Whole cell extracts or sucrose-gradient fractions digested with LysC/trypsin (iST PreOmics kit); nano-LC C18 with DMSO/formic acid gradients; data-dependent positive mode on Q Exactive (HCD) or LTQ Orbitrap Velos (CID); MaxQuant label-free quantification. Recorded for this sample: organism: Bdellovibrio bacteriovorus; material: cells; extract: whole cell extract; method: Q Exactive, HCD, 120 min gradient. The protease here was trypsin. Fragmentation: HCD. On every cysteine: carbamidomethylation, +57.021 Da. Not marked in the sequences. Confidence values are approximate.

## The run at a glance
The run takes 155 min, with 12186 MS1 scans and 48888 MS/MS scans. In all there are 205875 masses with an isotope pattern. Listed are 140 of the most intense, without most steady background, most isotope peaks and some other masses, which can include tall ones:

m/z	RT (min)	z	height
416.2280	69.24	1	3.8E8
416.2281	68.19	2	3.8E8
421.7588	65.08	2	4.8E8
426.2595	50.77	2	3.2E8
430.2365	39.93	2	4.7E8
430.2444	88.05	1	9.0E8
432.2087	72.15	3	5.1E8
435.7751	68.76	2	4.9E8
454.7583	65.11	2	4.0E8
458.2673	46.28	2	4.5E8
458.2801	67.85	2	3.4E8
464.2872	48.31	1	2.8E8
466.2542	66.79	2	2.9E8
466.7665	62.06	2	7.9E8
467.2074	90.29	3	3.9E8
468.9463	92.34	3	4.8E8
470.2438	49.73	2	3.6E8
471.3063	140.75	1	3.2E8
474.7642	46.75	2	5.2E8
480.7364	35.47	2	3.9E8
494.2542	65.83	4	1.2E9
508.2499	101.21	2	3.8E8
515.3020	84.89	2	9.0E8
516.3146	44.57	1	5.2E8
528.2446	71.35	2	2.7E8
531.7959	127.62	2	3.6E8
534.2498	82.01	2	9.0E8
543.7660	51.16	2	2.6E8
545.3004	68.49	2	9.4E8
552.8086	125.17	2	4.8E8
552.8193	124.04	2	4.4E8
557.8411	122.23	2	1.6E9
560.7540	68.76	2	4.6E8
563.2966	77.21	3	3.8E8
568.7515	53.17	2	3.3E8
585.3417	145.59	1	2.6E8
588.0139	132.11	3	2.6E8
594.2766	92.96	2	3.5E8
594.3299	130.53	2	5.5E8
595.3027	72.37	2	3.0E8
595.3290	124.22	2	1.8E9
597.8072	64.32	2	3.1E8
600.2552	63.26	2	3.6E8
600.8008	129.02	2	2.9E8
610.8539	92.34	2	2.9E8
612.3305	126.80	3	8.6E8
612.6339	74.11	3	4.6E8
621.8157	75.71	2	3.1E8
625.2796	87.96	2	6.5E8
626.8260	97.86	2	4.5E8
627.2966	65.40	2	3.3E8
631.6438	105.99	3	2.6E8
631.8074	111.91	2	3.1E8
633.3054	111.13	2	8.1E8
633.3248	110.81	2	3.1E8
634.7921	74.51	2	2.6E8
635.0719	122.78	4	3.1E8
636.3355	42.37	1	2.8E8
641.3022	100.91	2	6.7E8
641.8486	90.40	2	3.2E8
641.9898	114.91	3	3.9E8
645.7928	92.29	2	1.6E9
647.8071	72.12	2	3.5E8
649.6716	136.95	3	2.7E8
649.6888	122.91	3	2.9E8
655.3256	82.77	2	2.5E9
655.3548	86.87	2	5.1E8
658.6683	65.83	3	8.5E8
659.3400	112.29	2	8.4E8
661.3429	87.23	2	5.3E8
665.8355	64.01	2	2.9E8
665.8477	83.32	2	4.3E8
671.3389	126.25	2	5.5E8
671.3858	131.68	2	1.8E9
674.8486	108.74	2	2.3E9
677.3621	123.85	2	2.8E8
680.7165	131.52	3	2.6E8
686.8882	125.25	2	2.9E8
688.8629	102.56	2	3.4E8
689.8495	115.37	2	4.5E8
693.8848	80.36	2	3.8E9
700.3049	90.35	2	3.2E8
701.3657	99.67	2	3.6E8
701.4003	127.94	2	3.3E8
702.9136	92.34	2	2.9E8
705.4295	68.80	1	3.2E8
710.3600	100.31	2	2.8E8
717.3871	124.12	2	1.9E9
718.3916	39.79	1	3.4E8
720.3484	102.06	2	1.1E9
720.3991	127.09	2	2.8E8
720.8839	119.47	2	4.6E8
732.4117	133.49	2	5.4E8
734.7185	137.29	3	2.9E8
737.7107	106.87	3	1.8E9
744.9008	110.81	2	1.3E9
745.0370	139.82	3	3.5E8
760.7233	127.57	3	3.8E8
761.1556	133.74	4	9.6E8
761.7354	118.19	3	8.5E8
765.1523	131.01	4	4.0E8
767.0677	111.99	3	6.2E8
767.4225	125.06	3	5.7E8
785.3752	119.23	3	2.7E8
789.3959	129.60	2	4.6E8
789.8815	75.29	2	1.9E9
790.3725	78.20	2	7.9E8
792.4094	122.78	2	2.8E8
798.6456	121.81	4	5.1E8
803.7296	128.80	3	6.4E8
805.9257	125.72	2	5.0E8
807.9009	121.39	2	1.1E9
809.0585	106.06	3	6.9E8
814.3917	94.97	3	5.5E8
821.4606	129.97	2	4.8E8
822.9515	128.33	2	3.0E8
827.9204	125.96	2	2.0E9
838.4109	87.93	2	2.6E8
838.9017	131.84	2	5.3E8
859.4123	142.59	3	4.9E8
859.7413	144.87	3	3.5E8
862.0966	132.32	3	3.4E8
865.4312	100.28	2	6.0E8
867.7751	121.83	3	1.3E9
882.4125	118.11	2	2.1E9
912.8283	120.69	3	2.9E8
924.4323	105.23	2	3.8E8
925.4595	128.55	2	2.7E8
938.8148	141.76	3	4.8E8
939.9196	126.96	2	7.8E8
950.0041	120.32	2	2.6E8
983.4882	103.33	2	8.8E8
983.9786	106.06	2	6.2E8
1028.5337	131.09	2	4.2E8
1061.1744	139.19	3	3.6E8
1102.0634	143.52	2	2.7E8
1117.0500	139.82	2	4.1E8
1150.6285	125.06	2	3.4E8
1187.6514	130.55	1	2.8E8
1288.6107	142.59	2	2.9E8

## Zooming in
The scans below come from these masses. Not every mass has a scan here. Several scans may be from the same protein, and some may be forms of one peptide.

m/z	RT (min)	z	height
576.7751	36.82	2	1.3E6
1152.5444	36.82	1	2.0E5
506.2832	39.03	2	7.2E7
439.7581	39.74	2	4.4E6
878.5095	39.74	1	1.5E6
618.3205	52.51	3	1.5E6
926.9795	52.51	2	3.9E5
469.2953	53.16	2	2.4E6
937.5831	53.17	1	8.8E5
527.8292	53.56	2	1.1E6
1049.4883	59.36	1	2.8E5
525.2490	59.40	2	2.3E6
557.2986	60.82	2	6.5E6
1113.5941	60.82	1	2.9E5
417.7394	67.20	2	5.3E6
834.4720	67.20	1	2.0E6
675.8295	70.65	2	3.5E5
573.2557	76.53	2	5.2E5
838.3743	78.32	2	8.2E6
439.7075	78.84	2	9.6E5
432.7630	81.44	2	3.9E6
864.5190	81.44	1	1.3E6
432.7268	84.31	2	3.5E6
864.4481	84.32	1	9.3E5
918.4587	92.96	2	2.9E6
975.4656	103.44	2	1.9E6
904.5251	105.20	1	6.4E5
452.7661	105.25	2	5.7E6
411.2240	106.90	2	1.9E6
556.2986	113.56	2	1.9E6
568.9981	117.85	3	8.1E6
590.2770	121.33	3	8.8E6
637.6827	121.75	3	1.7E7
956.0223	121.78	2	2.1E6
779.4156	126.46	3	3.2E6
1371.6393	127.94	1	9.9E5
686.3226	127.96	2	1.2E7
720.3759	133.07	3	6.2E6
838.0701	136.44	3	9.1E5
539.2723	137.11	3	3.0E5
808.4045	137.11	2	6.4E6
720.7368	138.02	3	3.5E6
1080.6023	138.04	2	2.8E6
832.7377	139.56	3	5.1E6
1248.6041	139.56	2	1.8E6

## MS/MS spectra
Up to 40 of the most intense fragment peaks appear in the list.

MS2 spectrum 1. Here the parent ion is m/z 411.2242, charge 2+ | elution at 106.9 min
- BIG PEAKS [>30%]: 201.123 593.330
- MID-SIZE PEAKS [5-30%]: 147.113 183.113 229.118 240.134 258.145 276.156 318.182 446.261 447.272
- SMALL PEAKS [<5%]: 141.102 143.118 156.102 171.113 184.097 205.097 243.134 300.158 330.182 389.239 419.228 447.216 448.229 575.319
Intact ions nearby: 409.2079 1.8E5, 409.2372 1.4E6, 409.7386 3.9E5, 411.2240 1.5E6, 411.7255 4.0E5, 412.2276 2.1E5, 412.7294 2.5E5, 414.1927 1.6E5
Putative IDs: {"DLFGIEK": "99%"}
Protein: Cyclic nucleotide-binding domain-containing protein (Bd3374, Q6MI06)
Peak annotations: 147.113 y1 +K; 276.156 y2 +E; 389.239 y3 +I; 446.261 y4 +G; 593.330 y5 +F; 229.118 b2 +DL; 258.145 y2-H2O; 575.319 y5-H2O; 201.123 a2; 143.118 internal-GI-CO; 171.113 internal-GI; 205.097 internal-FG; 243.134 internal-IE; 300.158 internal-GIE; 318.182 internal-LFG

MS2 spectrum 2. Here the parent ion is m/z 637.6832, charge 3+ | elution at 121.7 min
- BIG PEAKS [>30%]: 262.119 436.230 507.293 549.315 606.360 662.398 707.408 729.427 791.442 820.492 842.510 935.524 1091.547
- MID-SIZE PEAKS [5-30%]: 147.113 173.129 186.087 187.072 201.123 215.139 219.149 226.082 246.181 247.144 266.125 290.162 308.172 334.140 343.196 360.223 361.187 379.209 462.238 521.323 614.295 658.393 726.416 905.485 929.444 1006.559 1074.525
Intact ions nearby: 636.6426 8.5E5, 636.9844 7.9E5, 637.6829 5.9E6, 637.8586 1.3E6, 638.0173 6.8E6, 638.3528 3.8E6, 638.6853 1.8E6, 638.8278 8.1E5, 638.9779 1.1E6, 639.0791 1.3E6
Putative IDs: {"GLHQIIENADLTVFNVK": "99%"}
Protein: Cyclic nucleotide-binding domain-containing protein (Bd3374, Q6MI06)
Peak annotations: 147.113 y1 +K; 246.181 y2 +V; 360.223 y3 +N; 507.293 y4 +F; 606.360 y5 +V; 707.408 y6 +T; 820.492 y7 +L; 935.524 y8 +D; 1006.559 y9 +A; 308.172 b3 +GLH; 436.230 b4 +Q; 549.315 b5 +I; 662.398 b6 +I; 791.442 b7 +E; 905.485 b8 +N; 1091.547 b10 +AD; 343.196 y3-NH3; 290.162 b3-H2O; 1074.525 b10-NH3; 521.323 a5; 173.129 internal-TV-CO; 186.087 internal-NA; 201.123 internal-TV; 215.139 internal-LT; 219.149 internal-VF-CO; 247.144 internal-VF; 262.119 internal-FN; 266.125 internal-HQ; 361.187 internal-VFN; 379.209 internal-LHQ; 462.238 internal-TVFN
Another precursor seems to contribute: GEFVLAVEGVVR, 2+, precursor 637.86. Ions: 187.072 b2; 334.140 b3; 658.393 y6; 729.427 y7; 842.510 y8

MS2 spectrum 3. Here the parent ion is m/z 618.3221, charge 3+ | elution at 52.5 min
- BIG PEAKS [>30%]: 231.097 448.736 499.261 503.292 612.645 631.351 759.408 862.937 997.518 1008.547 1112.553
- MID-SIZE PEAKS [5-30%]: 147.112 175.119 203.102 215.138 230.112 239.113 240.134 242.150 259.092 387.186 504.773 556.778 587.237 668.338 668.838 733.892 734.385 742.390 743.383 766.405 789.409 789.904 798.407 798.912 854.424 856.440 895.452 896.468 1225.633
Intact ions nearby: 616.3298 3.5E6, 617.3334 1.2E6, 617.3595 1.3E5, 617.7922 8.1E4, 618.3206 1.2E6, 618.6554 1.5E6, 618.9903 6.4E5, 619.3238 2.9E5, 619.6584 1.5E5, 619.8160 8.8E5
Putative IDs: {"KEEIQLDTHQQSQLR": "99%"}
Protein: Cyclic nucleotide-binding domain-containing protein (Bd3374, Q6MI06)
Peak annotations: 175.119 y1 +R; 503.292 y4 +SQL; 631.351 y5 +Q; 759.408 y6 +Q; 896.468 y7 +H; 448.736 y7^2; 997.518 y8 +T; 499.261 y8^2; 1112.553 y9 +D; 556.778 y9^2; 1225.633 y10 +L; 733.892 y12^2 +IQ; 798.407 y13^2 +E; 862.937 y14^2 +E; 387.186 b3 +KEE; 856.440 b7; 742.390 y6-NH3; 668.338 y11-H2O^2; 668.838 y11-NH3^2; 789.409 y13-H2O^2; 789.904 y13-NH3^2; 854.424 y14-NH3^2; 240.134 b2-H2O; 612.645 parent-NH3^3; 231.097 internal-EE-CO; 239.113 internal-TH; 242.150 internal-IQ; 259.092 internal-EE; 798.912 y13^2 M+1

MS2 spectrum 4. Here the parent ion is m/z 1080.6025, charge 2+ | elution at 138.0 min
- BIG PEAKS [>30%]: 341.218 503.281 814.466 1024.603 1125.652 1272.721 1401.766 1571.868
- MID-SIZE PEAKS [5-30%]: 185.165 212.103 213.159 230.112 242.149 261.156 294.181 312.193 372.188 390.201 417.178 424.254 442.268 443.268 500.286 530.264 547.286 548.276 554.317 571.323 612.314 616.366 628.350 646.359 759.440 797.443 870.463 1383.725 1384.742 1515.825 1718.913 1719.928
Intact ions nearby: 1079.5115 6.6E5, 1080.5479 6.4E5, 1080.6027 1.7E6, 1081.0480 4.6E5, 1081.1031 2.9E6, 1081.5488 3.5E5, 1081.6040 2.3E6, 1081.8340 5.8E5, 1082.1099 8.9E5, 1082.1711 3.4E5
Putative IDs: {"VIQTFGIEFTPLPTILENK": "99%"}
Protein: Hemolysin (yugS, Q6MQ43)
Peak annotations: 261.156 y2 +NK; 390.201 y3 +E; 503.281 y4 +L; 616.366 y5 +I; 814.466 y7 +PT; 1024.603 y9 +PL; 1125.652 y10 +T; 1272.721 y11 +F; 1401.766 y12 +E; 1571.868 y14 +GI; 213.159 b2 +VI; 341.218 b3 +Q; 442.268 b4 +T; 646.359 b6 +FG; 759.440 b7 +I; 372.188 y3-H2O; 797.443 y7-NH3; 554.317 y10-H2O^2; 1384.742 y12-NH3; 424.254 b4-H2O; 571.323 b5-H2O; 628.350 b6-H2O; 870.463 b8-H2O; 185.165 a2; 212.103 internal-QT-H2O; 230.112 internal-QT; 242.149 internal-IQ; 294.181 internal-TPL-H2O; 312.193 internal-TPL

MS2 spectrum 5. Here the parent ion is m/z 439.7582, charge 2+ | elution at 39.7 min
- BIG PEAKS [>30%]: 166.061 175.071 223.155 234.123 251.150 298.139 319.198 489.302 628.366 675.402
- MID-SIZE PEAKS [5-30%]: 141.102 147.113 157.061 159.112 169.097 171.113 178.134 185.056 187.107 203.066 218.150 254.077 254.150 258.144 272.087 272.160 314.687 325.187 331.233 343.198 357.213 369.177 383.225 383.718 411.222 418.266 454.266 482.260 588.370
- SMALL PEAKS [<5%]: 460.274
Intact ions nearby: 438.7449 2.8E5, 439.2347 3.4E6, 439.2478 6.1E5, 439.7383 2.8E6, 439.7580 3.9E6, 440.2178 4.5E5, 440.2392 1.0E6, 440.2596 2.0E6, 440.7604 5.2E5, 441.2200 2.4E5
Putative IDs: {"LHPAEIAK": "99%"}
Protein: Cyclic nucleotide-binding domain-containing protein (Bd3374, Q6MI06)
Peak annotations: 147.113 y1 +K; 218.150 y2 +A; 331.233 y3 +I; 460.274 y4 +E; 628.366 y6 +PA; 314.687 y6^2; 251.150 b2 +LH; 223.155 a2; 298.139 internal-PAE; 411.222 internal-PAEI; 482.260 internal-PAEIA

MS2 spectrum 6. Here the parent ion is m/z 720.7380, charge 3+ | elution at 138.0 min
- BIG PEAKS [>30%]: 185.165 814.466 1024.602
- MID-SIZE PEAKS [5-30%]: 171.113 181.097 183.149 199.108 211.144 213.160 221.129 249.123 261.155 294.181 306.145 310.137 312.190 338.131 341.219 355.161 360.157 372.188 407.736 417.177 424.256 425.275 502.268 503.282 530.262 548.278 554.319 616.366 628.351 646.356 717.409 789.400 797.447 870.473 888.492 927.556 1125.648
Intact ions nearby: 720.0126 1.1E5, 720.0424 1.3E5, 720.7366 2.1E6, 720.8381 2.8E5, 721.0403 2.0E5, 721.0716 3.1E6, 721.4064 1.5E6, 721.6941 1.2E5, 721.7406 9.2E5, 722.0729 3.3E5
The same neutral mass as scan 4, at another charge and at about the same time. Recurring here: scan 4's b3, b6, y2, y4, y5, y7, y9 and y10.
Putative IDs: {"VIQTFGIEFTPLPTILENK": "99%"}
Protein: Hemolysin (yugS, Q6MQ43)
Peak annotations: 261.155 y2 +NK; 503.282 y4 +LE; 616.366 y5 +I; 717.409 y6 +T; 814.466 y7 +P; 407.736 y7^2; 927.556 y8 +L; 1024.602 y9 +P; 1125.648 y10 +T; 213.160 b2 +VI; 341.219 b3 +Q; 646.356 b6 +TFG; 372.188 y3-H2O; 797.447 y7-NH3; 554.319 y10-H2O^2; 424.256 b4-H2O; 628.351 b6-H2O; 870.473 b8-H2O; 185.165 a2; 171.113 internal-GI; 181.097 internal-TP-H2O; 183.149 internal-PL-CO; 199.108 internal-TP; 211.144 internal-PL; 221.129 internal-TF-CO; 249.123 internal-TF; 294.181 internal-TPL-H2O; 306.145 internal-TFG; 312.190 internal-TPL; 425.275 internal-LPTI

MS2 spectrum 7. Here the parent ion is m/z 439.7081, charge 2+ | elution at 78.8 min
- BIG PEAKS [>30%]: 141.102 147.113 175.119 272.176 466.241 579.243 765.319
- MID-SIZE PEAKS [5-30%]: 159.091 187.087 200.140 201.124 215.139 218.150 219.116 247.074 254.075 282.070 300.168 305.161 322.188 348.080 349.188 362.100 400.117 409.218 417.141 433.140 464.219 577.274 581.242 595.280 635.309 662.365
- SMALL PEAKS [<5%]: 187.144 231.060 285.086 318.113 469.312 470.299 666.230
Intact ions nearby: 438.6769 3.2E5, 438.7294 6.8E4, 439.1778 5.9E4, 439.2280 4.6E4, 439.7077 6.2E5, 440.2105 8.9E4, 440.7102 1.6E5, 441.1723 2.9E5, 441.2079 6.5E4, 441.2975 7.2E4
Putative IDs: {"LWDDMAK": "99%"}
Protein: Hemolysin (yugS, Q6MQ43)
Peak annotations: 147.113 y1 +K; 218.150 y2 +A; 349.188 y3 +M; 464.219 y4 +D; 579.243 y5 +D; 765.319 y6 +W; 300.168 b2 +LW; 200.140 y2-H2O; 201.124 y2-NH3; 272.176 a2; 231.060 internal-DD; 247.074 internal-DM; 318.113 internal-DMA; 362.100 internal-DDM; 417.141 internal-WDD; 433.140 internal-DDMA; 159.091 imm W

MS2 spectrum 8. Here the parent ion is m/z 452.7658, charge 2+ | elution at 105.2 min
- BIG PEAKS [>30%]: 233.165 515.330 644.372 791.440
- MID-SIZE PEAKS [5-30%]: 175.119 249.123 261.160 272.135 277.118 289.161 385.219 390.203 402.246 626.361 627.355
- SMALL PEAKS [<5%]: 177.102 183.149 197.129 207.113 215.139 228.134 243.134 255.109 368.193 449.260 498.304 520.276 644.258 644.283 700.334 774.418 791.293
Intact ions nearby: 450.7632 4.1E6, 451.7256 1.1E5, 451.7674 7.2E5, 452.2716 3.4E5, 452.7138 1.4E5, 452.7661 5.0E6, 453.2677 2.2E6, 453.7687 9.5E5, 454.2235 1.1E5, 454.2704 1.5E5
Putative IDs: {"LFEILNR": "99%"}
Protein: Cyclic nucleotide-binding domain-containing protein (Bd3374, Q6MI06)
Peak annotations: 175.119 y1 +R; 289.161 y2 +N; 402.246 y3 +L; 515.330 y4 +I; 644.372 y5 +E; 791.440 y6 +F; 261.160 b2 +LF; 390.203 b3 +E; 272.135 y2-NH3; 385.219 y3-NH3; 498.304 y4-NH3; 626.361 y5-H2O; 774.418 y6-NH3; 233.165 a2; 215.139 internal-EI-CO; 228.134 internal-LN; 243.134 internal-EI; 249.123 internal-FE-CO; 277.118 internal-FE

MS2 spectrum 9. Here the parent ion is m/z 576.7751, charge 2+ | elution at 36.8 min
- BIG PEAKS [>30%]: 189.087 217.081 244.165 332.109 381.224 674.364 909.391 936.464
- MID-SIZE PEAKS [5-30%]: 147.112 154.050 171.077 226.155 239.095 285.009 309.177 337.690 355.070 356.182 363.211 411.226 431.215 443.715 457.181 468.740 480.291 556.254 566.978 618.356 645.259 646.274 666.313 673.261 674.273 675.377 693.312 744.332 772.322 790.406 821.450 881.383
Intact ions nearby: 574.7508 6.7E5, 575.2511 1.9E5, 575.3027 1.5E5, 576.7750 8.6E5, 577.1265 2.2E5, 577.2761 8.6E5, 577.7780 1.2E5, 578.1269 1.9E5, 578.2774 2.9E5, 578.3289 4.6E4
Putative IDs: {"SEDFGHVHPK": "99%"}
Protein: Cyclic nucleotide-binding domain-containing protein (Bd3374, Q6MI06)
Peak annotations: 147.112 y1 +K; 244.165 y2 +P; 381.224 y3 +H; 480.291 y4 +V; 309.177 y5^2 +H; 674.364 y6 +G; 337.690 y6^2; 821.450 y7 +F; 411.226 y7^2; 936.464 y8 +D; 468.740 y8^2; 217.081 b2 +SE; 332.109 b3 +D; 673.261 b6 +FGH; 772.322 b7 +V; 909.391 b8 +H; 226.155 y2-H2O; 363.211 y3-H2O; 189.087 a2; 645.259 a6; 744.332 a7; 881.383 a8; 431.215 internal-GHVH; 457.181 internal-DFGH

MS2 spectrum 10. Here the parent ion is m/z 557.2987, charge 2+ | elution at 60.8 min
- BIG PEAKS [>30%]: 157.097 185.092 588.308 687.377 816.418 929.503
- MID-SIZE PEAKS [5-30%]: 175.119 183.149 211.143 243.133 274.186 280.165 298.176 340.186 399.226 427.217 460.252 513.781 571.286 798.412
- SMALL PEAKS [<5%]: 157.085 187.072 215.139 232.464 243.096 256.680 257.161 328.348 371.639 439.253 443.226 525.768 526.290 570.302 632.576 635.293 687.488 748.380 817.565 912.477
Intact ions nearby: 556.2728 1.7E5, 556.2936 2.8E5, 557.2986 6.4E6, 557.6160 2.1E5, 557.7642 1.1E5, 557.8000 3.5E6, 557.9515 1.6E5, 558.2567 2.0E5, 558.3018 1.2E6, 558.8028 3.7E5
Putative IDs: {"SPIEVQGEVR": "99%"}
Protein: Hemolysin (yugS, Q6MQ43)
Peak annotations: 175.119 y1 +R; 274.186 y2 +V; 460.252 y4 +GE; 588.308 y5 +Q; 687.377 y6 +V; 816.418 y7 +E; 929.503 y8 +I; 513.781 y9^2 +P; 185.092 b2 +SP; 298.176 b3 +I; 427.217 b4 +E; 526.290 b5 +V; 257.161 y2-NH3; 443.226 y4-NH3; 570.302 y5-H2O; 571.286 y5-NH3; 798.412 y7-H2O; 912.477 y8-NH3; 280.165 b3-H2O; 157.097 a2; 399.226 a4; 183.149 internal-PI-CO; 187.072 internal-GE; 211.143 internal-PI; 215.139 internal-IE-CO; 243.133 internal-IE; 340.186 internal-PIE; 439.253 internal-PIEV

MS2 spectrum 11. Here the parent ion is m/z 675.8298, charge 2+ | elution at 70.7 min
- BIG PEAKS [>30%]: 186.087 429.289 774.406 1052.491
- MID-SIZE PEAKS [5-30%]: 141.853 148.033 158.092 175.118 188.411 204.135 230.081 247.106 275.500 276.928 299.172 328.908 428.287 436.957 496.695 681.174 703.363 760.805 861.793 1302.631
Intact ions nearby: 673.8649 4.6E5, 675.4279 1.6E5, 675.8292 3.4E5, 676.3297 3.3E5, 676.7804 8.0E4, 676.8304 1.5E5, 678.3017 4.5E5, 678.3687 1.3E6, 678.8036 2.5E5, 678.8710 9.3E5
Putative IDs: {"NAIYDAPVDSTGK": "90%"}
Protein: Cyclic nucleotide-binding domain-containing protein (Bd3374, Q6MI06)
Peak annotations: 204.135 y2 +GK; 703.363 y7; 774.406 y8 +A; 1052.491 y10 +YD; 186.087 b2 +NA; 299.172 b3 +I; 158.092 a2

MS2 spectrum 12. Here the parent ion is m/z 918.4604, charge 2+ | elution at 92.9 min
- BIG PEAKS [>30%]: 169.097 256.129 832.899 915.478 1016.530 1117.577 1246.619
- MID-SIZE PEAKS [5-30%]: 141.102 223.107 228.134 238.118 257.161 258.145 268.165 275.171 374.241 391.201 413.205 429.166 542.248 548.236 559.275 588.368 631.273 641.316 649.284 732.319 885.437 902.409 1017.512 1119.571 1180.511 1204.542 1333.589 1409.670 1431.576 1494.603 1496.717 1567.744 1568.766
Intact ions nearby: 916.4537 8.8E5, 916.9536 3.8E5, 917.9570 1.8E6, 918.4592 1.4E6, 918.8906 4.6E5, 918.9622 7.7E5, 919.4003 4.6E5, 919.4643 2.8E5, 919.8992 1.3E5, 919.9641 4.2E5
Putative IDs: {"GLPASYETTPDDTLVQK at M+1": "99%"}
Protein: Outer membrane protein beta-barrel domain-containing protein (Bd3019, Q6MIX6)
Peak annotations: 275.171 y2 +QK; 374.241 y3 +V; 588.368 y5 +TL; 915.478 y8 +PDD; 1016.530 y9 +T; 1117.577 y10 +T; 1246.619 y11 +E; 1409.670 y12 +Y; 1496.717 y13 +S; 1567.744 y14 +A; 832.899 y15^2 +P; 268.165 b3 +GLP; 257.161 y2-H2O; 258.145 y2-NH3; 902.409 b9-H2O; 141.102 internal-PA-CO; 169.097 internal-PA; 228.134 internal-VQ; 238.118 internal-PAS-H2O; 256.129 internal-PAS; 542.248 internal-PDDTL; 548.236 internal-PASYE; 641.316 internal-PDDTLV; 649.284 internal-PASYET

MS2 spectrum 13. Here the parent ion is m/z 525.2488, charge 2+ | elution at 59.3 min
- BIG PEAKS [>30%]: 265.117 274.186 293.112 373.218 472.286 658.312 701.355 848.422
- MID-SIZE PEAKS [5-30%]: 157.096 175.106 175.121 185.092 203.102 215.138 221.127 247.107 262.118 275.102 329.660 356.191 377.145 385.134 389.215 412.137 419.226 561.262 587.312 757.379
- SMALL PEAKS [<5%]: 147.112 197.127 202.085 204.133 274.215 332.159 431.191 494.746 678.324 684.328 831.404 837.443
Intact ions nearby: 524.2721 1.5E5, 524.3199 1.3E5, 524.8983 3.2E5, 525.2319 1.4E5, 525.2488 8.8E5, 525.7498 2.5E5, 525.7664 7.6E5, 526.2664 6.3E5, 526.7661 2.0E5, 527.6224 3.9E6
Putative IDs: {"EYVPGDDVR": "99%"}
Protein: DUF58 domain-containing protein (Bd2796, Q6MJI1)
Peak annotations: 175.121 y1 +R; 274.186 y2 +V; 389.215 y3 +D; 561.262 y5 +GD; 658.312 y6 +P; 329.660 y6^2; 757.379 y7 +V; 293.112 b2 +EY; 275.102 b2-H2O; 265.117 a2; 197.127 internal-VP; 385.134 internal-PGDD

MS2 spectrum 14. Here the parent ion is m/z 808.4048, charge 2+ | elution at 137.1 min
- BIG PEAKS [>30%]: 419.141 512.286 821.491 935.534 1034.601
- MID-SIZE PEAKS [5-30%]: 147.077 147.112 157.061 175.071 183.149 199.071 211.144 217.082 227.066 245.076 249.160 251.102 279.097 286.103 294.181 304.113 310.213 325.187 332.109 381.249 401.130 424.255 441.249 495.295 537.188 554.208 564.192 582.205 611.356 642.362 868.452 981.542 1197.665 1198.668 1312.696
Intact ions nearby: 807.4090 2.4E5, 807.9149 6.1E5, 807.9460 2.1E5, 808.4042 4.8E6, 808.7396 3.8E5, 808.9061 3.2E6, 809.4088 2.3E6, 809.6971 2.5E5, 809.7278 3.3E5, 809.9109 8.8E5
Putative IDs: {"SSEDYVNPLVAFFK": "99%"}
Protein: DUF58 domain-containing protein (Bd2796, Q6MJI1)
Peak annotations: 147.112 y1 +K; 294.181 y2 +F; 441.249 y3 +F; 512.286 y4 +A; 611.356 y5 +V; 821.491 y7 +PL; 935.534 y8 +N; 1034.601 y9 +V; 1197.665 y10 +Y; 1312.696 y11 +D; 175.071 b2 +SS; 304.113 b3 +E; 419.141 b4 +D; 582.205 b5 +Y; 157.061 b2-H2O; 286.103 b3-H2O; 401.130 b4-H2O; 564.192 b5-H2O; 147.077 a2; 554.208 a5; 183.149 internal-PL-CO; 199.071 internal-SE-H2O; 211.144 internal-PL; 217.082 internal-SE; 227.066 internal-ED-H2O; 245.076 internal-ED; 251.102 internal-DY-CO; 279.097 internal-DY; 310.213 internal-PLV; 325.187 internal-NPL; 332.109 internal-SED; 381.249 internal-PLVA; 424.255 internal-VNPL; 1198.668 y10 M+1

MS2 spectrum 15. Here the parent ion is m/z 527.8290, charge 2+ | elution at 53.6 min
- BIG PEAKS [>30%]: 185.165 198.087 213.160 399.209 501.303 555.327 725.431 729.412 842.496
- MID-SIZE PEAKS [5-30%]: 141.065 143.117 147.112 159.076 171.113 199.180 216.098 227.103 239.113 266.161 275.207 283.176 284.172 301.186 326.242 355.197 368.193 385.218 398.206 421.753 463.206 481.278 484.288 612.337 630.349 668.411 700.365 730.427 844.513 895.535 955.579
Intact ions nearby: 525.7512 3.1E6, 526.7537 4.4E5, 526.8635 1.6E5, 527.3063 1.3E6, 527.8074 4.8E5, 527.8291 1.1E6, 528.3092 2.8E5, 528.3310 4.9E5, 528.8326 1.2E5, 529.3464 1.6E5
Putative IDs: {"VLLVEPEKK": "99%"}
Protein: Cyclic nucleotide-binding domain-containing protein (Bd3374, Q6MI06)
Peak annotations: 147.112 y1 +K; 275.207 y2 +K; 501.303 y4 +PE; 630.349 y5 +E; 729.412 y6 +V; 842.496 y7 +L; 421.753 y7^2; 955.579 y8 +L; 213.160 b2 +VL; 326.242 b3 +L; 612.337 y5-H2O; 185.165 a2; 227.103 internal-EP; 355.197 internal-PEK
Another precursor seems to contribute: GTGLGLAVTHK, 2+, precursor 527.31. Ions: 159.076 b2; 216.098 b3; 284.172 y2; 385.218 y3; 484.288 y4; 555.327 y5; 668.411 y6; 725.431 y7; 895.535 y9

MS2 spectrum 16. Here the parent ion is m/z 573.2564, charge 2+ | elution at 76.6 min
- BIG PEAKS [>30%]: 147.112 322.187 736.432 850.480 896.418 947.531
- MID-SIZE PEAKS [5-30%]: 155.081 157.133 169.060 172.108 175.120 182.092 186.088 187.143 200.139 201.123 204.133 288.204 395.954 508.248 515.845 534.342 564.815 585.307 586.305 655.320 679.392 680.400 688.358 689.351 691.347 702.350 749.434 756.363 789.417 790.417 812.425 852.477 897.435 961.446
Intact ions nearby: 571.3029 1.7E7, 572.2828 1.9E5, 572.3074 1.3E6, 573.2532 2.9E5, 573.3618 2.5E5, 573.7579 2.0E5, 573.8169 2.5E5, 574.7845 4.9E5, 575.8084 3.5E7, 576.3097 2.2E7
Putative IDs: {"GQGM(ox)TFADFR": "99%"}
Protein: DUF58 domain-containing protein (Bd2796, Q6MJI1)
Peak annotations: 175.120 y1 +R; 322.187 y2 +F; 508.248 y4 +AD; 655.320 y5 +F; 756.363 y6 +T; 186.088 b2 +GQ; 169.060 b2-NH3

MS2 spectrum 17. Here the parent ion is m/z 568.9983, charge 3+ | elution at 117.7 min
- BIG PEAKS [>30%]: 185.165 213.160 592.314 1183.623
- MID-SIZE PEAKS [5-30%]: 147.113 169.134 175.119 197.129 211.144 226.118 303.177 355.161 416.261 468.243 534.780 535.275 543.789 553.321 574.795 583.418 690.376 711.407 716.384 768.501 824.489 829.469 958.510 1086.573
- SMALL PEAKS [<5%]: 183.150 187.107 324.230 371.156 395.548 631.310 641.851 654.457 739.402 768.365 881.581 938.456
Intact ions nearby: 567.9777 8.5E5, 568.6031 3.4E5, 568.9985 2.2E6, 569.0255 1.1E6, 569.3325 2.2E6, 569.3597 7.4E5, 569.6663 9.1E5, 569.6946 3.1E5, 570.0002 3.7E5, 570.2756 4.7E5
Putative IDs: {"VLIPVPQELYHLQR": "99%"}
Protein: Hemolysin (yugS, Q6MQ43)
Peak annotations: 175.119 y1 +R; 303.177 y2 +Q; 416.261 y3 +L; 553.321 y4 +H; 716.384 y5 +Y; 829.469 y6 +L; 958.510 y7 +E; 1086.573 y8 +Q; 543.789 y8^2; 1183.623 y9 +P; 592.314 y9^2; 641.851 y10^2 +V; 690.376 y11^2 +P; 213.160 b2 +VL; 534.780 y8-H2O^2; 535.275 y8-NH3^2; 185.165 a2; 169.134 internal-PV-CO; 183.150 internal-IP-CO; 197.129 internal-PV; 211.144 internal-IP; 226.118 internal-PQ; 324.230 internal-LIP; 355.161 internal-PQE; 468.243 internal-PQEL; 631.310 internal-PQELY; 768.365 internal-PQELYH

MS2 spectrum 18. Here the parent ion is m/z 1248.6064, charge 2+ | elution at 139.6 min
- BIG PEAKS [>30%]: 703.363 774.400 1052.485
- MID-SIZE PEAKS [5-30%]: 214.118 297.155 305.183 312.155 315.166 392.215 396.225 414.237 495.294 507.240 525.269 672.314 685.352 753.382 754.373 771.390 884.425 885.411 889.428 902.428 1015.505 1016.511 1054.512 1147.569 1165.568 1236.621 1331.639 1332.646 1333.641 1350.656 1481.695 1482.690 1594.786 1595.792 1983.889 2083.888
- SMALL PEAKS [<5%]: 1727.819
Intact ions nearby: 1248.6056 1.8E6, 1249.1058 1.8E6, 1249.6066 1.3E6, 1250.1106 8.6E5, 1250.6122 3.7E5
Against scan 11, the neutral mass is about 1145.55 Da heavier. Shared peaks include that scan's y7, y8 and y10. Shifted by that mass: scan 11's b2 to 1331.639 (b12 here).
Putative IDs: {"VNTVVEEMLMNAIYDAPVDSTGK": "99%"}
Protein: Cyclic nucleotide-binding domain-containing protein (Bd3374, Q6MI06)
Peak annotations: 305.183 y3 +TGK; 392.215 y4 +S; 507.240 y5 +D; 703.363 y7 +PV; 774.400 y8 +A; 889.428 y9 +D; 1052.485 y10 +Y; 1165.568 y11 +I; 1236.621 y12 +A; 1350.656 y13 +N; 1481.695 y14 +M; 1594.786 y15 +L; 1983.889 y18 +EEM; 214.118 b2 +VN; 315.166 b3 +T; 414.237 b4 +V; 771.390 b7 +VEE; 902.428 b8 +M; 1015.505 b9 +L; 1331.639 b12 +MNA; 685.352 y7-H2O; 1147.569 y11-H2O; 1332.646 y13-H2O; 1333.641 y13-NH3; 297.155 b3-H2O; 396.225 b4-H2O; 495.294 b5-H2O; 753.382 b7-H2O; 754.373 b7-NH3; 884.425 b8-H2O; 885.411 b8-NH3; 312.155 internal-PVD; 1016.511 b9 M+1; 1482.690 y14 M+1

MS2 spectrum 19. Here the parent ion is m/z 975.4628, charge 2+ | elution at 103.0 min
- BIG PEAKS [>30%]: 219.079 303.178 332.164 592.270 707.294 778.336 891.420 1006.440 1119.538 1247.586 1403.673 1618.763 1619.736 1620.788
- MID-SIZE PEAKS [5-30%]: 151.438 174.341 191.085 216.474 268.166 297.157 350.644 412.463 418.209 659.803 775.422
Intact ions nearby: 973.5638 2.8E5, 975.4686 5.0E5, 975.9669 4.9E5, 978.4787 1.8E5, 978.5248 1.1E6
Putative IDs: {"M(ox)ALGGTGVQLDIADSSDGAR": "99%"}
Protein: Cyclic nucleotide-binding domain-containing protein (Bd3374, Q6MI06)
Peak annotations: 303.178 y3 +GAR; 418.209 y4 +D; 592.270 y6 +SS; 707.294 y7 +D; 778.336 y8 +A; 891.420 y9 +I; 1006.440 y10 +D; 1119.538 y11 +L; 1247.586 y12 +Q; 1403.673 y14 +GV; 1618.763 y17 +GGT; 219.079 b2 +M(ox)A; 332.164 b3 +L; 268.166 b3-CH4SO; 191.085 a2

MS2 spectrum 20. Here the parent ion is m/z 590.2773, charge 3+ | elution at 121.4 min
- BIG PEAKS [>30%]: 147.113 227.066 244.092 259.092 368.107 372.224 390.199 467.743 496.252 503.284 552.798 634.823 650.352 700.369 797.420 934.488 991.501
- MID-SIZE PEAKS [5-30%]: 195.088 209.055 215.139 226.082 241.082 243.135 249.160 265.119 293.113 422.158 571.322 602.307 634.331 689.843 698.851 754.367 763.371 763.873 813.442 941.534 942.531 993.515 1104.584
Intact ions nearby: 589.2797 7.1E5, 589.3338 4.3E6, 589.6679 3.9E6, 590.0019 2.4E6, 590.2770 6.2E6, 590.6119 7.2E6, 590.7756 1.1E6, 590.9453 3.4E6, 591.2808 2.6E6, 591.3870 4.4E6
Putative IDs: {"DQEEYLGHFFLGGEK": "99%"}
Protein: Hemolysin (yugS, Q6MQ43)
Peak annotations: 147.113 y1 +K; 390.199 y4 +GGE; 503.284 y5 +L; 650.352 y6 +F; 797.420 y7 +F; 934.488 y8 +H; 467.743 y8^2; 991.501 y9 +G; 496.252 y9^2; 1104.584 y10 +L; 552.798 y10^2; 634.331 y11^2 +Y; 698.851 y12^2 +E; 763.371 y13^2 +E; 244.092 b2 +DQ; 689.843 y12-H2O^2; 754.367 y13-H2O^2; 226.082 b2-H2O; 227.066 b2-NH3; 195.088 internal-GH; 241.082 internal-EE-H2O; 259.092 internal-EE; 265.119 internal-EY-CO; 293.113 internal-EY; 422.158 internal-EEY; 763.873 y13^2 M+1

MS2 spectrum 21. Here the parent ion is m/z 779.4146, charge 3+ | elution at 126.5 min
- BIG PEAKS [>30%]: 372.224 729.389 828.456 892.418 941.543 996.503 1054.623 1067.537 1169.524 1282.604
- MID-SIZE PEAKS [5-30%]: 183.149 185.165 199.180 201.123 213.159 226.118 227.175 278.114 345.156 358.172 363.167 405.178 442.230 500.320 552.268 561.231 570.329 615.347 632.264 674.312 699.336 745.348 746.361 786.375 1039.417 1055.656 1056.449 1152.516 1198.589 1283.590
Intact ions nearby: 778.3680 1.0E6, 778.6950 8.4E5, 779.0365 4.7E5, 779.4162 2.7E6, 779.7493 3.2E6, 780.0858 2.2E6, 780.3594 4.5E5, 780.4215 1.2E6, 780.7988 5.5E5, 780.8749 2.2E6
Putative IDs: {"IPDGYQAFYNIILVNDKPQK": "98%"}
Protein: Hemolysin (yugS, Q6MQ43)
Peak annotations: 372.224 y3 +PQK; 500.320 y4 +K; 615.347 y5 +D; 729.389 y6 +N; 828.456 y7 +V; 941.543 y8 +L; 1054.623 y9 +I; 674.312 b6; 745.348 b7 +A; 892.418 b8 +F; 1169.524 b10 +YN; 1282.604 b11 +I; 183.149 a2; 185.165 internal-LV-CO; 199.180 internal-II-CO; 213.159 internal-LV; 226.118 internal-PQ; 227.175 internal-II; 278.114 internal-YN; 358.172 internal-NDK; 363.167 internal-YQA; 442.230 internal-LVND; 561.231 internal-PDGYQ; 632.264 internal-PDGYQA

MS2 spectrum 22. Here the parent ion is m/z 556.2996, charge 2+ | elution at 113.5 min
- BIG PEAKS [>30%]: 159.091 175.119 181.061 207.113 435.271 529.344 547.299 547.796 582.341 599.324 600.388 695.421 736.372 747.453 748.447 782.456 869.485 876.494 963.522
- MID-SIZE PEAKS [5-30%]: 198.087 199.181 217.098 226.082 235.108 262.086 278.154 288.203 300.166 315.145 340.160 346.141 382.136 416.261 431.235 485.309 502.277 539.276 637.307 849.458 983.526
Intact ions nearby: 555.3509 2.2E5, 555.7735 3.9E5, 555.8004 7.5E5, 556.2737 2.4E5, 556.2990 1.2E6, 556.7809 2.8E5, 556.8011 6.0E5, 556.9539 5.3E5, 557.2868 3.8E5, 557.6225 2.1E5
Putative IDs: {"QNSSLFFLR": "99%"}
Protein: Cyclic nucleotide-binding domain-containing protein (Bd3374, Q6MI06)
Peak annotations: 175.119 y1 +R; 288.203 y2 +L; 435.271 y3 +F; 582.341 y4 +F; 695.421 y5 +L; 782.456 y6 +S; 869.485 y7 +S; 983.526 y8 +N; 226.082 b2-NH3; 547.299 parent-H2O^2; 547.796 parent-H2O^2 M+1

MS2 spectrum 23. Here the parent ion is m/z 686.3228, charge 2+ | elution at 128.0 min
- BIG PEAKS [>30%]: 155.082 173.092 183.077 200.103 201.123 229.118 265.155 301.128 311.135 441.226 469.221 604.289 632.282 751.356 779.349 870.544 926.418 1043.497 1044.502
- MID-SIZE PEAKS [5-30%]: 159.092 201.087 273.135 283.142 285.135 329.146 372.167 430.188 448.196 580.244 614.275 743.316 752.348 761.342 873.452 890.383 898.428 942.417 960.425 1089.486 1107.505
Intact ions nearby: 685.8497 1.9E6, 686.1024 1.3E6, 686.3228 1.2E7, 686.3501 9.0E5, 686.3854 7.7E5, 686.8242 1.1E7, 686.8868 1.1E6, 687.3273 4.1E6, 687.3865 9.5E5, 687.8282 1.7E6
Putative IDs: {"EAQPSFHYFFV": "90%"}
Protein: Cyclic nucleotide-binding domain-containing protein (Bd3374, Q6MI06)
Peak annotations: 265.155 y2 +FV; 1043.497 y8; 201.087 b2 +EA; 329.146 b3 +Q; 960.425 b8; 183.077 b2-H2O; 311.135 b3-H2O; 779.349 b7-H2O; 942.417 b8-H2O; 1089.486 b9-H2O; 173.092 a2; 372.167 internal-SFH; 448.196 internal-FHY; 469.221 internal-PSFH; 632.282 internal-PSFHY; 1044.502 y8 M+1

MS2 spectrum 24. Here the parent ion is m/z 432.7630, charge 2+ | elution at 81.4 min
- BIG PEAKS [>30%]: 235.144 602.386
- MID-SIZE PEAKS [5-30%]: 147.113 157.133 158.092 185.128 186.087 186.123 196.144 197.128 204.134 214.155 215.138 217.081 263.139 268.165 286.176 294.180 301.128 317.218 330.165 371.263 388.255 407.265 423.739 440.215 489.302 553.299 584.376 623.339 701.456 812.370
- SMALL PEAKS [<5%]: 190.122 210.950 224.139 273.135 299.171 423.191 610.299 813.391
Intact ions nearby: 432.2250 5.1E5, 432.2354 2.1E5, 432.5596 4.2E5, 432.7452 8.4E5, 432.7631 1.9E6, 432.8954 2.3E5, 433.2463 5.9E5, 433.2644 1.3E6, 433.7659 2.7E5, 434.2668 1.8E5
Putative IDs: {"YVLTALGK": "99%"}
Protein: Cyclic nucleotide-binding domain-containing protein (Bd3374, Q6MI06)
Peak annotations: 147.113 y1 +K; 204.134 y2 +G; 317.218 y3 +L; 388.255 y4 +A; 489.302 y5 +T; 602.386 y6 +L; 701.456 y7 +V; 263.139 b2 +YV; 186.123 y2-H2O; 584.376 y6-H2O; 235.144 a2; 157.133 internal-AL-CO; 185.128 internal-AL; 197.128 internal-LT-H2O; 215.138 internal-LT; 268.165 internal-LTA-H2O; 286.176 internal-LTA

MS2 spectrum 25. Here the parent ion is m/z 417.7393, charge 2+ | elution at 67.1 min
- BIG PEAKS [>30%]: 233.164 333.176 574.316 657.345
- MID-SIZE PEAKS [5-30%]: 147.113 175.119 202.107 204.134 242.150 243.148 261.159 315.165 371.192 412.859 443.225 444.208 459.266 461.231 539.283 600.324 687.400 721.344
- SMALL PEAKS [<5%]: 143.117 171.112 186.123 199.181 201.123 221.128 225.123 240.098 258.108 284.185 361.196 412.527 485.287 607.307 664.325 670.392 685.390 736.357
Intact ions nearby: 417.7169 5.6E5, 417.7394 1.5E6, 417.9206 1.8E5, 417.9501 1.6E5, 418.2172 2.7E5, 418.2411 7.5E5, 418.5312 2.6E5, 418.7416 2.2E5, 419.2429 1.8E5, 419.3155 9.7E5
Putative IDs: {"FILQEGK": "99%"}
Protein: Cyclic nucleotide-binding domain-containing protein (Bd3374, Q6MI06)
Peak annotations: 147.113 y1 +K; 204.134 y2 +G; 333.176 y3 +E; 461.231 y4 +Q; 574.316 y5 +L; 687.400 y6 +I; 261.159 b2 +FI; 186.123 y2-H2O; 315.165 y3-H2O; 443.225 y4-H2O; 444.208 y4-NH3; 243.148 b2-H2O; 233.164 a2; 240.098 internal-QE-H2O; 242.150 internal-LQ; 258.108 internal-QE; 371.192 internal-LQE

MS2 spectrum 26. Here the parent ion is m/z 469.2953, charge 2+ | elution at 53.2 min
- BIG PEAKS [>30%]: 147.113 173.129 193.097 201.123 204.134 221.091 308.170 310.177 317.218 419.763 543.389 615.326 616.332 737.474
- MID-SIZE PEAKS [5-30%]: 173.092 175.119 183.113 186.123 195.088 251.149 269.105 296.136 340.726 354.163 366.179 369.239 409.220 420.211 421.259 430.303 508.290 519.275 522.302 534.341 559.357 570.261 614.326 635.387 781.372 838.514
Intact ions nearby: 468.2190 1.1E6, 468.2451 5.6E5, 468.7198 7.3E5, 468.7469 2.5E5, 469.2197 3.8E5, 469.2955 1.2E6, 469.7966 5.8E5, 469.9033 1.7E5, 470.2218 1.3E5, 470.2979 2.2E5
Putative IDs: {"VTGHLLIGK": "99%"}
Protein: Hemolysin (yugS, Q6MQ43)
Peak annotations: 147.113 y1 +K; 204.134 y2 +G; 317.218 y3 +I; 430.303 y4 +L; 543.389 y5 +L; 340.726 y6^2 +H; 737.474 y7 +G; 369.239 y7^2; 838.514 y8 +T; 419.763 y8^2; 201.123 b2 +VT; 508.290 b5 +GHL; 186.123 y2-H2O; 183.113 b2-H2O; 173.129 a2; 195.088 internal-GH; 251.149 internal-HL; 296.136 internal-TGH; 308.170 internal-GHL; 409.220 internal-TGHL; 421.259 internal-GHLL

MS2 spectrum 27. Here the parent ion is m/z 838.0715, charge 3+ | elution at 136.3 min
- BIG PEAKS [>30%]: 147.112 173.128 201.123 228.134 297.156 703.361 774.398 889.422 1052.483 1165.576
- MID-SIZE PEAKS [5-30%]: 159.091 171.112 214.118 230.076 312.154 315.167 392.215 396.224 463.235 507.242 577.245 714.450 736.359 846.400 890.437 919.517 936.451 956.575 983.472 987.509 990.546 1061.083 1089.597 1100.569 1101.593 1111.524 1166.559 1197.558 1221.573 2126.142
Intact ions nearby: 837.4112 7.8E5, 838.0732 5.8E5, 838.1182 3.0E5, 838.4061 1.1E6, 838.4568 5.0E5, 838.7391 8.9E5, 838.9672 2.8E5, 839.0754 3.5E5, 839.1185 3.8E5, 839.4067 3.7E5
Putative IDs: {"VNTVVEEMLM(ox)NAIYDAPVDSTGK": "50%", "VNTVVEEM(ox)LMNAIYDAPVDSTGK": "40%"}
The doubt is over which residue is modified.
Protein: Cyclic nucleotide-binding domain-containing protein (Bd3374, Q6MI06)
Peak annotations, taking the likeliest candidate: 147.112 y1 +K; 392.215 y4 +STG; 507.242 y5 +D; 703.361 y7 +PV; 774.398 y8 +A; 889.422 y9 +D; 1052.483 y10 +Y; 1165.576 y11 +I; 214.118 b2 +VN; 315.167 b3 +T; 297.156 b3-H2O; 396.224 b4-H2O; 173.128 internal-TV-CO; 201.123 internal-TV; 312.154 internal-PVD

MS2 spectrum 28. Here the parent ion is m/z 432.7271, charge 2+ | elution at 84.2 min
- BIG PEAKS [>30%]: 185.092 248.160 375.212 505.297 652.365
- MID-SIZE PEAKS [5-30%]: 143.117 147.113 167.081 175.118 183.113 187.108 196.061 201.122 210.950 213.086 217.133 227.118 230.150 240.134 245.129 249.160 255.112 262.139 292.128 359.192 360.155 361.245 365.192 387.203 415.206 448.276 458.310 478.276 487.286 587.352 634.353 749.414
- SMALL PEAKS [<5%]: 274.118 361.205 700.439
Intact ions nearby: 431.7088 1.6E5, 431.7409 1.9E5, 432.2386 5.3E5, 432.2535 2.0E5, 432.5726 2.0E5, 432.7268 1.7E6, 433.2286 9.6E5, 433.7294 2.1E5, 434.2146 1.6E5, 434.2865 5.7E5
Putative IDs: {"DPFGSLTK": "99%"}
Protein: Cyclic nucleotide-binding domain-containing protein (Bd3374, Q6MI06)
Peak annotations: 147.113 y1 +K; 248.160 y2 +T; 361.245 y3 +L; 448.276 y4 +S; 505.297 y5 +G; 652.365 y6 +F; 749.414 y7 +P; 375.212 y7^2; 213.086 b2 +DP; 360.155 b3 +F; 230.150 y2-H2O; 487.286 y5-H2O; 634.353 y6-H2O; 185.092 a2; 183.113 internal-SL-H2O; 201.122 internal-SL; 217.133 internal-PF-CO; 245.129 internal-PF; 274.118 internal-FGS-H2O; 292.128 internal-FGS; 359.192 internal-GSLT

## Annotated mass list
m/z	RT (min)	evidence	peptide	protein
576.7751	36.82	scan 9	SEDFGHVHPK	Cyclic nucleotide-binding domain-containing protein (Q6MI06)
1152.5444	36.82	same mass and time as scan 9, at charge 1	SEDFGHVHPK	Cyclic nucleotide-binding domain-containing protein (Q6MI06)
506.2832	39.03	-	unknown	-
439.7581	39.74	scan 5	LHPAEIAK	Cyclic nucleotide-binding domain-containing protein (Q6MI06)
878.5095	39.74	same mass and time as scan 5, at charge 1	LHPAEIAK	Cyclic nucleotide-binding domain-containing protein (Q6MI06)
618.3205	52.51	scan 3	KEEIQLDTHQQSQLR	Cyclic nucleotide-binding domain-containing protein (Q6MI06)
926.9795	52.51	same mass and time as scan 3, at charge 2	KEEIQLDTHQQSQLR	Cyclic nucleotide-binding domain-containing protein (Q6MI06)
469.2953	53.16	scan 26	VTGHLLIGK	yugS
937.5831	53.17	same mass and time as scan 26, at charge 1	VTGHLLIGK	yugS
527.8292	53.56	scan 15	VLLVEPEKK	Cyclic nucleotide-binding domain-containing protein (Q6MI06)
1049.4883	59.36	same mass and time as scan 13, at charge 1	EYVPGDDVR	DUF58 domain-containing protein (Q6MJI1)
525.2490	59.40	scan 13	EYVPGDDVR	DUF58 domain-containing protein (Q6MJI1)
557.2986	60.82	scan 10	SPIEVQGEVR	yugS
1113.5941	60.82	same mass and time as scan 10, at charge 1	SPIEVQGEVR	yugS
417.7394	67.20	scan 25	FILQEGK	Cyclic nucleotide-binding domain-containing protein (Q6MI06)
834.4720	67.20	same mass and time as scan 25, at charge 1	FILQEGK	Cyclic nucleotide-binding domain-containing protein (Q6MI06)
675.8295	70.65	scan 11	NAIYDAPVDSTGK	Cyclic nucleotide-binding domain-containing protein (Q6MI06)
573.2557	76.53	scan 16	GQGM(ox)TFADFR	DUF58 domain-containing protein (Q6MJI1)
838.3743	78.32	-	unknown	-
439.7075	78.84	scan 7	LWDDMAK	yugS
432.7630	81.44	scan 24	YVLTALGK	Cyclic nucleotide-binding domain-containing protein (Q6MI06)
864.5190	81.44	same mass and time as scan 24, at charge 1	YVLTALGK	Cyclic nucleotide-binding domain-containing protein (Q6MI06)
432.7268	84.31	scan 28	DPFGSLTK	Cyclic nucleotide-binding domain-containing protein (Q6MI06)
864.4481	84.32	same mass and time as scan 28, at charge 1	DPFGSLTK	Cyclic nucleotide-binding domain-containing protein (Q6MI06)
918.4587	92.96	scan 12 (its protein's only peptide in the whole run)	GLPASYETTPDDTLVQK at M+1	Outer membrane protein beta-barrel domain-containing protein (Q6MIX6) (rests on one peptide)
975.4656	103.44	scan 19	M(ox)ALGGTGVQLDIADSSDGAR	Cyclic nucleotide-binding domain-containing protein (Q6MI06)
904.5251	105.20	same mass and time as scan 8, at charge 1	LFEILNR	Cyclic nucleotide-binding domain-containing protein (Q6MI06)
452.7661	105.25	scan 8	LFEILNR	Cyclic nucleotide-binding domain-containing protein (Q6MI06)
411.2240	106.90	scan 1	DLFGIEK	Cyclic nucleotide-binding domain-containing protein (Q6MI06)
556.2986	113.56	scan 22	QNSSLFFLR	Cyclic nucleotide-binding domain-containing protein (Q6MI06)
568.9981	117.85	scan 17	VLIPVPQELYHLQR	yugS
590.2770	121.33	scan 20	DQEEYLGHFFLGGEK	yugS
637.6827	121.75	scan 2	GLHQIIENADLTVFNVK	Cyclic nucleotide-binding domain-containing protein (Q6MI06)
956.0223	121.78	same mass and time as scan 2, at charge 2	GLHQIIENADLTVFNVK	Cyclic nucleotide-binding domain-containing protein (Q6MI06)
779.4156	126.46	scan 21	IPDGYQAFYNIILVNDKPQK	yugS
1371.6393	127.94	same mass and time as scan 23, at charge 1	EAQPSFHYFFV	Cyclic nucleotide-binding domain-containing protein (Q6MI06)
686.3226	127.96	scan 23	EAQPSFHYFFV	Cyclic nucleotide-binding domain-containing protein (Q6MI06)
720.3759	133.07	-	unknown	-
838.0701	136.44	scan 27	VNTVVEEMLM(ox)NAIYDAPVDSTGK (site uncertain)	Cyclic nucleotide-binding domain-containing protein (Q6MI06)
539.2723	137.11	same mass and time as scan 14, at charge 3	SSEDYVNPLVAFFK	DUF58 domain-containing protein (Q6MJI1)
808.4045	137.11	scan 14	SSEDYVNPLVAFFK	DUF58 domain-containing protein (Q6MJI1)
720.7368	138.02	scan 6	VIQTFGIEFTPLPTILENK	yugS
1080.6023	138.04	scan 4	VIQTFGIEFTPLPTILENK	yugS
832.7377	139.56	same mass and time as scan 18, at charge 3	VNTVVEEMLMNAIYDAPVDSTGK	Cyclic nucleotide-binding domain-containing protein (Q6MI06)
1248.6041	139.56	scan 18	VNTVVEEMLMNAIYDAPVDSTGK	Cyclic nucleotide-binding domain-containing protein (Q6MI06)

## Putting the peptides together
- Scans 1, 2, 3, 5, 8, 9, 11, 15, 18, 19, 22, 23, 24, 25, 27 and 28: 15 peptides of Cyclic nucleotide-binding domain-containing protein (Bd3374, Q6MI06). These scans cover residues 3-10, 43-58, 109-118, 148-154, 170-178, 185-204, 275-282, 287-293, 336-358, 367-381, 395-402, 430-446 and 465-475 of its 475 residues.
- Scans 4, 6, 7, 10, 17, 20, 21 and 26: 7 peptides of Hemolysin (yugS, Q6MQ43). These scans cover residues 18-24, 65-79, 93-106, 114-133, 163-171, 173-182 and 192-210 of its 225 residues.
- Scans 13, 14 and 16: 3 peptides of DUF58 domain-containing protein (Bd2796, Q6MJI1). These scans cover residues 36-54 and 273-286 of its 289 residues.